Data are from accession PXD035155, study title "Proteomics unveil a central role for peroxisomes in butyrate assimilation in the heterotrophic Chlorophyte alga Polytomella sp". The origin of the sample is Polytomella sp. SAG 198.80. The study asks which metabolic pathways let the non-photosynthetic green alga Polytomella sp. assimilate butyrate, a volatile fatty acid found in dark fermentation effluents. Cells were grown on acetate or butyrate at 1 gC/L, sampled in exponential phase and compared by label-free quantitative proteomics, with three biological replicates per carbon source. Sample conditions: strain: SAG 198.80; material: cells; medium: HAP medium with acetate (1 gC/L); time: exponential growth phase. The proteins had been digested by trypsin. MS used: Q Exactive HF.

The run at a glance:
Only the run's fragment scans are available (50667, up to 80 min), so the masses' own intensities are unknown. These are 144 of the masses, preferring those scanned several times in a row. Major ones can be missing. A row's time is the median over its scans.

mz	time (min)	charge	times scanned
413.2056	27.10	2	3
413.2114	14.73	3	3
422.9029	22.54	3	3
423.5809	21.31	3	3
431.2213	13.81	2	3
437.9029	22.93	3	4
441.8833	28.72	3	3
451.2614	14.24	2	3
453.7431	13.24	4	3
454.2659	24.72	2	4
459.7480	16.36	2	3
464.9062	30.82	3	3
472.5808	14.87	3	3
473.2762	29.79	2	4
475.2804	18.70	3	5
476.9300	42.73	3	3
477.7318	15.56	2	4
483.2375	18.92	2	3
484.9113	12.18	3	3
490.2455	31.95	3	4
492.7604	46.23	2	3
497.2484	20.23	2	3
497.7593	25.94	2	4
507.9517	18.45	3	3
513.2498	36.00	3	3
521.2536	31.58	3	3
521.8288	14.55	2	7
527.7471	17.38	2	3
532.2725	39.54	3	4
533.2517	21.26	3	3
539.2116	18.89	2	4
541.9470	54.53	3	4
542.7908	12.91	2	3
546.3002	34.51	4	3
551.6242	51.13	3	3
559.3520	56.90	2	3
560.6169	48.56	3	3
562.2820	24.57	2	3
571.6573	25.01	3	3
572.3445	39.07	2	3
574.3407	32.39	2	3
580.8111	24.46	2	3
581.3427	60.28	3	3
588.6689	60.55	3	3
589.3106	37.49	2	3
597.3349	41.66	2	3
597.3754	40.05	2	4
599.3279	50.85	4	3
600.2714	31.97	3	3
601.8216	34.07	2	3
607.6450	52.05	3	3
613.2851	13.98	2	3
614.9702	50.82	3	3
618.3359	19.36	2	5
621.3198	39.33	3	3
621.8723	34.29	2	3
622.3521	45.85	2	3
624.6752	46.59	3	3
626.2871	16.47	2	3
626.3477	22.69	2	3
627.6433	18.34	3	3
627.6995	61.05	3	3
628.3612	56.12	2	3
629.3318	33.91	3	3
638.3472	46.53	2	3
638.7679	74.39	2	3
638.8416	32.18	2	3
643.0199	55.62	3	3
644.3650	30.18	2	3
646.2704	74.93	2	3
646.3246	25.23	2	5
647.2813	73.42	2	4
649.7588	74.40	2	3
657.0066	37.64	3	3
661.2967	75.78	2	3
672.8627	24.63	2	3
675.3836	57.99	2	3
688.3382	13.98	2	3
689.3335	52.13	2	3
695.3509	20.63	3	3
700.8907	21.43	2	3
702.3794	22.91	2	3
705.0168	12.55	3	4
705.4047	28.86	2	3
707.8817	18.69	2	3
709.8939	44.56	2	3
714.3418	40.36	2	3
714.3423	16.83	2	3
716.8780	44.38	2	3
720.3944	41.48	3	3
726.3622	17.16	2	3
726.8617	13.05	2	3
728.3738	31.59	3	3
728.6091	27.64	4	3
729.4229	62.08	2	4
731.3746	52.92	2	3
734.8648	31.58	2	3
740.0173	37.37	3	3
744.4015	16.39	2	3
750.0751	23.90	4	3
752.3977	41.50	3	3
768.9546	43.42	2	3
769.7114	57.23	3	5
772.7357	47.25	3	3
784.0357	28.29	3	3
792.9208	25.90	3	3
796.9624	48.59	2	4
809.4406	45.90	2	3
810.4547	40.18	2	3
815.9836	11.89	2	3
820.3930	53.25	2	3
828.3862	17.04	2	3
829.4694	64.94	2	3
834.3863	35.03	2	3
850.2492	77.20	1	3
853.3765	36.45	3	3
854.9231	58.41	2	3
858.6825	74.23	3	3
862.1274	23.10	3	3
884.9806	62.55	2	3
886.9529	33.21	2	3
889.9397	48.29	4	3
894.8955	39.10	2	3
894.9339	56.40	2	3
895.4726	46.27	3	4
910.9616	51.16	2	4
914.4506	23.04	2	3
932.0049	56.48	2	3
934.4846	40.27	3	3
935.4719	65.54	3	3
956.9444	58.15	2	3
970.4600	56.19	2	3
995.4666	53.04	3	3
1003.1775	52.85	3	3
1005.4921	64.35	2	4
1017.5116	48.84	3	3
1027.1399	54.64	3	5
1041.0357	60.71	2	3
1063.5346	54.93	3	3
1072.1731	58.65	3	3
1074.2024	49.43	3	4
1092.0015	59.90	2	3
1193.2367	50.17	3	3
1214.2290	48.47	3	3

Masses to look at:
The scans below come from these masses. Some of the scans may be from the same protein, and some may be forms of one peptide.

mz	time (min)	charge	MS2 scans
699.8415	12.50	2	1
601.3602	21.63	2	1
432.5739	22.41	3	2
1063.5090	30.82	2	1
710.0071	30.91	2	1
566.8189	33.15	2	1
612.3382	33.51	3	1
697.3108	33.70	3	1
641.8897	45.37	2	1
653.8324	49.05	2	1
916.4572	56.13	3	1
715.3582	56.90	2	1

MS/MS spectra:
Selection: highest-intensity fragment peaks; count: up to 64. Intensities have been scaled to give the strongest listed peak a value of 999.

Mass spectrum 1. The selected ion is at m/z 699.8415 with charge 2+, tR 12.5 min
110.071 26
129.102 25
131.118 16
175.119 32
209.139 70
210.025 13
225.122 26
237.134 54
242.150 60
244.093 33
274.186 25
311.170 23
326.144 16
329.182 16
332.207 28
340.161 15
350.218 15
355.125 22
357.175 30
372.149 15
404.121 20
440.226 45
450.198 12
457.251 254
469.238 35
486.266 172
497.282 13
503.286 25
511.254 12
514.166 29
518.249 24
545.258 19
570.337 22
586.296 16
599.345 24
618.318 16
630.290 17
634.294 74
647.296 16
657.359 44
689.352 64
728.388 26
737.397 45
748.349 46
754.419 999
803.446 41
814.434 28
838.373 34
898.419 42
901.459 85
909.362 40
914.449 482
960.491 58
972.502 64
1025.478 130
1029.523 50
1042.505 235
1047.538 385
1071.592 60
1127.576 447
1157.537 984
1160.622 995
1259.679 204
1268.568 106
ID: IQDQC[Carbamidomethyl]PSLPANR 0.99
Ions assigned: 175.119 (y(1)); 457.251 (y(4)); 570.337 (y(5)); 657.359 (y(6)); 329.182 (y(6)^2); 754.419 (y(7)); 914.449 (y(8)); 1042.505 (y(9)); 1157.537 (y(10)); 242.150 (b(2)); 357.175 (b(3)); 440.226 (y(4)-17); 737.397 (y(7)-17); 1025.478 (y(9)-17); 1268.568 (y(11)-17); 634.294 (y(11)-18^2); 225.122 (b(2)-17); 244.093 (internal QD); 372.149 (internal QDQ); 404.121 (internal DQC[Carbamidomethyl])
Looks chimeric with: LQSVASSQLPNQK (2+, m/z 700.38): 486.266 (y(4)); 599.345 (y(5)); 814.434 (y(7)); 972.502 (y(9))

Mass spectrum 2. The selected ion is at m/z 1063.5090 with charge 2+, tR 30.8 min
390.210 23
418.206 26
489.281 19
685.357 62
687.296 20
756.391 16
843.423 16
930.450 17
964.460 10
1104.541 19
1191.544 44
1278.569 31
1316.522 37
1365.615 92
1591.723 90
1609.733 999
ID: GGFVGVPFSSSSSSSAPSPSAAR 0.90
Ions assigned: 685.357 (y(7)); 756.391 (y(8)); 843.423 (y(9)); 930.450 (y(10)); 1191.544 (y(13)); 1278.569 (y(14)); 1365.615 (y(15)); 1609.733 (y(17)); 418.206 (b(5)); 1591.723 (y(17)-18); 390.210 (a(5))

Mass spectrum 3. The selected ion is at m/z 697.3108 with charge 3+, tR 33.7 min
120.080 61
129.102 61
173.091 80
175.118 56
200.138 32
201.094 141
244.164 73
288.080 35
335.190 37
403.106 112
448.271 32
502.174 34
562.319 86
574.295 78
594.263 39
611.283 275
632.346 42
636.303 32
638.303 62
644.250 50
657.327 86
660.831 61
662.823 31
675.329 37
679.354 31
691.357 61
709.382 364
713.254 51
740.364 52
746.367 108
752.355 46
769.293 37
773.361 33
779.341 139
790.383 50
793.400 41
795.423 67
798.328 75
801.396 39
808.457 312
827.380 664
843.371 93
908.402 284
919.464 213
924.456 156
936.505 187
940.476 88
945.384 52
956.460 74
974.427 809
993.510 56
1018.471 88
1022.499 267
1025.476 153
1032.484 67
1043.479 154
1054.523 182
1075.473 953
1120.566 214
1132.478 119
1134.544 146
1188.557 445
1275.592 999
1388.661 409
ID: AEDDGDVLSLTFESPSHDR 0.90
Ions assigned: 175.118 (y(1)); 611.283 (y(5)); 974.427 (y(8)); 1075.473 (y(9)); 1188.557 (y(10)); 1275.592 (y(11)); 638.303 (y(11)^2); 1388.661 (y(12)); 594.263 (y(5)-17); 173.091 (a(2)); 288.080 (internal DDG); 403.106 (internal DDGD); 120.080 (imm F)
Looks chimeric with: AKLPDSTNESLQVFNLTSK (3+, m/z 698.03): 200.138 (b(2)); 335.190 (y(3)); 448.271 (y(4)); 562.319 (y(5)); 709.382 (y(6)); 936.505 (y(8)); 956.460 (b(9))

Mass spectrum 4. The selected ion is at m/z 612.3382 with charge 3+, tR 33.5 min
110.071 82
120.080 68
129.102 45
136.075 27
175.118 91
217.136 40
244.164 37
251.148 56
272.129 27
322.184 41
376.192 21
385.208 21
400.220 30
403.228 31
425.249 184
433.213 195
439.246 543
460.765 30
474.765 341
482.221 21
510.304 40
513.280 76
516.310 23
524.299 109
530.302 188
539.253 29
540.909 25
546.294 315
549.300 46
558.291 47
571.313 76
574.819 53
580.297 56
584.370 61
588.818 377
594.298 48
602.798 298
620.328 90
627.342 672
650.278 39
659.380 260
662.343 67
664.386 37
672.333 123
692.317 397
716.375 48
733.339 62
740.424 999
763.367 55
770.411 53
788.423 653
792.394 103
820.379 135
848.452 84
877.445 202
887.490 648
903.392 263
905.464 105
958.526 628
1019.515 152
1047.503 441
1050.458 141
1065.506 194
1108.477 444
ID: IRLEDLHAVEIIGGGSR 0.99
Ions assigned: 175.118 (y(1)); 376.192 (y(4)); 433.213 (y(5)); 546.294 (y(6)); 659.380 (y(7)); 788.423 (y(8)); 887.490 (y(9)); 958.526 (y(10)); 627.342 (b(5)); 740.424 (b(6)); 439.246 (b(7)^2); 474.765 (b(8)^2); 524.299 (b(9)^2); 588.818 (b(10)^2); 770.411 (y(8)-18); 251.148 (internal LH); 322.184 (internal LHA); 110.071 (imm H)

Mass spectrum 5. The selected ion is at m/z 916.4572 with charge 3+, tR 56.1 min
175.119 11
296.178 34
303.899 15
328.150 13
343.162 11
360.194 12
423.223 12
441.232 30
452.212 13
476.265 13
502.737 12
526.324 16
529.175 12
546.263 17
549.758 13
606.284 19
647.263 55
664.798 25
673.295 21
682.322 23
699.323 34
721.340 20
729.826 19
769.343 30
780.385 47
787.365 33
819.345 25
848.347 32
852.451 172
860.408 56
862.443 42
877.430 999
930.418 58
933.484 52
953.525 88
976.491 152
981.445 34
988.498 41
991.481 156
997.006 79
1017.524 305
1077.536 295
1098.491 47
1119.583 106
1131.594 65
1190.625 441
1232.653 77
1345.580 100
ID: QIAEEQSGSSVNDLVLTVPSFWGQR 0.90
Ions assigned: 175.119 (y(1)); 360.194 (y(3)); 780.385 (y(6)); 877.430 (y(7)); 976.491 (y(8)); 1077.536 (y(9)); 1190.625 (y(10)); 699.323 (b(6)); 930.418 (b(9)); 1345.580 (b(13)); 860.408 (y(7)-17); 769.343 (b(7)-17); 1098.491 (b(11)-18); 343.162 (internal NDL)

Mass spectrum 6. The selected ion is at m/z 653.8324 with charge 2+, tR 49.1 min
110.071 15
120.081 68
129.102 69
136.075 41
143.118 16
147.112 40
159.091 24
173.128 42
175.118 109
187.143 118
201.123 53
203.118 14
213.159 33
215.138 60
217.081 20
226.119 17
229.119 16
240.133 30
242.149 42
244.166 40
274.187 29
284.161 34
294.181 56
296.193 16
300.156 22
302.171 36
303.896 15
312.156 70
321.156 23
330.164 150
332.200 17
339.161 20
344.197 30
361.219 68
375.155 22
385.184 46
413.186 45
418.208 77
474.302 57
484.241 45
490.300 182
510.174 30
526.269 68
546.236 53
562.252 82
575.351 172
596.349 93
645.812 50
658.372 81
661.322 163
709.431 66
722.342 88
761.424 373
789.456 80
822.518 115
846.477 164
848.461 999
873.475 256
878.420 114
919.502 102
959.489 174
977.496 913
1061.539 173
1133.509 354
ID: [Acetyl]-SSLESWTLSVR 0.99
Ions assigned: 175.118 (y(1)); 274.187 (y(2)); 361.219 (y(3)); 474.302 (y(4)); 575.351 (y(5)); 761.424 (y(6)); 848.461 (y(7)); 977.496 (y(8)); 217.081 (b(2)); 330.164 (b(3)); 546.236 (b(5)); 959.489 (y(8)-18); 312.156 (b(3)-18); 302.171 (a(3)); 173.128 (internal SL-28); 187.143 (internal TL-28); 201.123 (internal SL); 215.138 (internal TL); 159.091 (imm W)

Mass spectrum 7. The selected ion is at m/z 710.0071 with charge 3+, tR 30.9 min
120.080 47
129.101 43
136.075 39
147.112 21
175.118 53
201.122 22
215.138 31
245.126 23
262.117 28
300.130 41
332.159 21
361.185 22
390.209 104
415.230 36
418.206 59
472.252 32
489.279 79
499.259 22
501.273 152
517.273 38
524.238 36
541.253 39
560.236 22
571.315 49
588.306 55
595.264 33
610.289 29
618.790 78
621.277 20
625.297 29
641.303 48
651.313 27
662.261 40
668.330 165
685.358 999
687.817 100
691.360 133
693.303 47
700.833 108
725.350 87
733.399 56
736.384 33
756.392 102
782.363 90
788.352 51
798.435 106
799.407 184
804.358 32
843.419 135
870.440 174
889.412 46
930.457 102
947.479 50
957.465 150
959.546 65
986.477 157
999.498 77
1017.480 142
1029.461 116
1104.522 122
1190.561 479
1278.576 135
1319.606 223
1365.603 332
ID: GGFVGVPFSSSSSSSAPSPSAAR with an M+2 precursor 0.99
Ions assigned: 175.118 (y(1)); 501.273 (y(5)); 588.306 (y(6)); 685.358 (y(7)); 756.392 (y(8)); 843.419 (y(9)); 930.457 (y(10)); 1017.480 (y(11)); 1104.522 (y(12)); 1278.576 (y(14)); 1365.603 (y(15)); 262.117 (b(3)); 361.185 (b(4)); 418.206 (b(5)); 517.273 (b(6)); 668.330 (y(7)-17); 499.259 (b(6)-18); 390.209 (a(5)); 489.279 (a(6)); 245.126 (internal PF); 332.159 (internal PFS); 120.080 (imm F)

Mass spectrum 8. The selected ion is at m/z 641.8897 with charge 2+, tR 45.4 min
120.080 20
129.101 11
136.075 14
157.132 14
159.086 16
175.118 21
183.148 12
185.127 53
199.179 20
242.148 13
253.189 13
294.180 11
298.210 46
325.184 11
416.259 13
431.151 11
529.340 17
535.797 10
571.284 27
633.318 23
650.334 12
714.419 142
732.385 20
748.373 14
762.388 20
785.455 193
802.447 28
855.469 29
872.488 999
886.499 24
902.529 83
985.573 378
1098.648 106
ID: LALISAANLAGLR 0.99
Ions assigned: 175.118 (y(1)); 416.259 (y(4)); 529.340 (y(5)); 714.419 (y(7)); 785.455 (y(8)); 872.488 (y(9)); 985.573 (y(10)); 1098.648 (y(11)); 185.127 (b(2)); 298.210 (b(3)); 855.469 (y(9)-17); 157.132 (a(2)); 242.148 (internal LAG)

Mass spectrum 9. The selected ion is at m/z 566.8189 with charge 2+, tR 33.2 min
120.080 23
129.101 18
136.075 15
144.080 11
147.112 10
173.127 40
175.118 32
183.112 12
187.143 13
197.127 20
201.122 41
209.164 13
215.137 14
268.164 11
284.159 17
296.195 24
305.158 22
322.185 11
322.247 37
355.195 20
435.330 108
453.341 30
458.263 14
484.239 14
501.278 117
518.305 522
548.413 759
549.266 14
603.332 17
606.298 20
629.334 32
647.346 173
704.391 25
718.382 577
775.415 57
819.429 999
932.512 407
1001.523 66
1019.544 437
ID: LSLTAEPVFR 0.99
Ions assigned: 175.118 (y(1)); 322.185 (y(2)); 518.305 (y(4)); 647.346 (y(5)); 718.382 (y(6)); 819.429 (y(7)); 932.512 (y(8)); 1019.544 (y(9)); 201.122 (b(2)); 305.158 (y(2)-17); 501.278 (y(4)-17); 629.334 (y(5)-18); 183.112 (b(2)-18); 296.195 (b(3)-18); 173.127 (a(2)); 187.143 (internal LT-28); 197.127 (internal PV); 215.137 (internal LT); 120.080 (imm F)

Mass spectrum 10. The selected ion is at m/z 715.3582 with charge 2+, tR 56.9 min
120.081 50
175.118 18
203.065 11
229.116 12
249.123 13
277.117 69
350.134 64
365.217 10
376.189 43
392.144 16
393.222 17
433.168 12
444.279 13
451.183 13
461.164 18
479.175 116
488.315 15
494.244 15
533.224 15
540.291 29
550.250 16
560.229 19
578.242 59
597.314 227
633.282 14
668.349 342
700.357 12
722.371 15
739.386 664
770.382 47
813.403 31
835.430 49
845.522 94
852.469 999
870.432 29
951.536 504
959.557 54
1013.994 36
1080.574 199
ID: SDFEVLAAGFFAR 0.99
Ions assigned: 175.118 (y(1)); 393.222 (y(3)); 540.291 (y(4)); 597.314 (y(5)); 668.349 (y(6)); 739.386 (y(7)); 852.469 (y(8)); 951.536 (y(9)); 1080.574 (y(10)); 203.065 (b(2)); 350.134 (b(3)); 479.175 (b(4)); 578.242 (b(5)); 461.164 (b(4)-18); 560.229 (b(5)-18); 451.183 (a(4)); 550.250 (a(5)); 229.116 (internal EV); 249.123 (internal FE-28); 277.117 (internal FE); 392.144 (internal DFE); 120.081 (imm F)

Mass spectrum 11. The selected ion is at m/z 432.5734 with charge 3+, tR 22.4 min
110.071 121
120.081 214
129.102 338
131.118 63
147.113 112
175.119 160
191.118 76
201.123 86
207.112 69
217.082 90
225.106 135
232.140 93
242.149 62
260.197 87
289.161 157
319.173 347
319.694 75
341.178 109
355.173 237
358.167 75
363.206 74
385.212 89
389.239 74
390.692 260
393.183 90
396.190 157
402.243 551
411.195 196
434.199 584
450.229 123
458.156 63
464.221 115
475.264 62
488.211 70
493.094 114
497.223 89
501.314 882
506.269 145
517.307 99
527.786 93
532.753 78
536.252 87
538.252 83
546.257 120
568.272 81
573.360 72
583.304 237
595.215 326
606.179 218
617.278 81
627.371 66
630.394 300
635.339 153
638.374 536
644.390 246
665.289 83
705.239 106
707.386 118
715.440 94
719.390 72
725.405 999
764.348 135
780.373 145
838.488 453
ID: LQSELSHVLGGR 0.99
Ions assigned: 175.119 (y(1)); 232.140 (y(2)); 289.161 (y(3)); 402.243 (y(4)); 501.314 (y(5)); 638.374 (y(6)); 725.405 (y(7)); 363.206 (y(7)^2); 838.488 (y(8)); 527.786 (y(10)^2); 242.149 (b(2)); 475.264 (y(9)-18^2); 583.304 (y(11)-17^2); 201.123 (internal LS); 217.082 (internal SE); 110.071 (imm H)

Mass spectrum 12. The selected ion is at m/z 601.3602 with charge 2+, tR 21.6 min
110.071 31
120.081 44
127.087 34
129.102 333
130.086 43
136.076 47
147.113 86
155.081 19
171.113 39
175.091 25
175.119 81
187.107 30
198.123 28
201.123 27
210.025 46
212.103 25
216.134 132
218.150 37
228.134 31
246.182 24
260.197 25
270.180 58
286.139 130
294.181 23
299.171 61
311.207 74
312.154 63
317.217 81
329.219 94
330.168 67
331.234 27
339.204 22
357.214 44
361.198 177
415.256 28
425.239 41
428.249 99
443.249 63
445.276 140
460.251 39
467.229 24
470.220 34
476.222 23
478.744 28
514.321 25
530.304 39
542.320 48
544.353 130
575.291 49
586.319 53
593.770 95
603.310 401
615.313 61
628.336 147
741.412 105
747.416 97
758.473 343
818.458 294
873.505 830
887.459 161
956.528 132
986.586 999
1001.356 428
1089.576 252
ID: SKLDTLVQAVK 0.99
Ions assigned: 147.113 (y(1)); 246.182 (y(2)); 317.217 (y(3)); 445.276 (y(4)); 544.353 (y(5)); 758.473 (y(7)); 873.505 (y(8)); 986.586 (y(9)); 216.134 (b(2)); 329.219 (b(3)); 443.249 (b(8)^2); 956.528 (b(9)); 129.102 (y(1)-18); 130.086 (y(1)-17); 428.249 (y(4)-17); 198.123 (b(2)-18); 311.207 (b(3)-18); 171.113 (internal AV); 228.134 (internal VQ); 299.171 (internal VQA); 312.154 (internal LDT-18); 330.168 (internal LDT); 357.214 (internal KLD)

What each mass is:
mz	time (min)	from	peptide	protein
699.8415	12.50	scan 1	IQDQC[Carbamidomethyl]PSLPANR	Ubiquitin-like domain-containing protein (A0A7S0US14)
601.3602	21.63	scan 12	SKLDTLVQAVK	Uncharacterized protein (A0A7S0YJX5)
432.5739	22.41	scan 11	LQSELSHVLGGR	Uncharacterized protein (A0A7S0YJX5)
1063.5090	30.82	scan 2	GGFVGVPFSSSSSSSAPSPSAAR	Uncharacterized protein (A0A7S0YJX5)
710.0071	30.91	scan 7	GGFVGVPFSSSSSSSAPSPSAAR with an M+2 precursor	Uncharacterized protein (A0A7S0YJX5)
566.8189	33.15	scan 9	LSLTAEPVFR	Uncharacterized protein (A0A7S0YJX5)
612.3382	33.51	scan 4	IRLEDLHAVEIIGGGSR	Uncharacterized protein (A0A7S0YJX5)
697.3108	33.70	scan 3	AEDDGDVLSLTFESPSHDR	DNA sliding clamp PCNA (A0A6U0TM54)
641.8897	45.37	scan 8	LALISAANLAGLR	Uncharacterized protein (A0A7S0YJX5)
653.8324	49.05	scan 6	[Acetyl]-SSLESWTLSVR	Ubiquitin-like domain-containing protein (A0A7S0US14)
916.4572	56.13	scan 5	QIAEEQSGSSVNDLVLTVPSFWGQR	Uncharacterized protein (A0A7S0YJX5)
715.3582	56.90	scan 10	SDFEVLAAGFFAR	Uncharacterized protein (A0A7S0YJX5)

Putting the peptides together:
- Scans 1 and 6: 2 peptides of Ubiquitin-like domain-containing protein (PPAR00522_LOCUS6796, A0A7S0US14, Polytomella parva). These scans cover residues 2-12 and 36-47 of its 245 residues.
- Scans 2, 4, 5, 7, 8, 9, 10, 11 and 12: 8 peptides of Uncharacterized protein (PPAR00522_LOCUS10705, A0A7S0YJX5, Polytomella parva). These scans cover residues 40-64, 67-79, 245-257, 271-287, 291-302, 576-598, 706-716 and 754-763 of its 794 residues.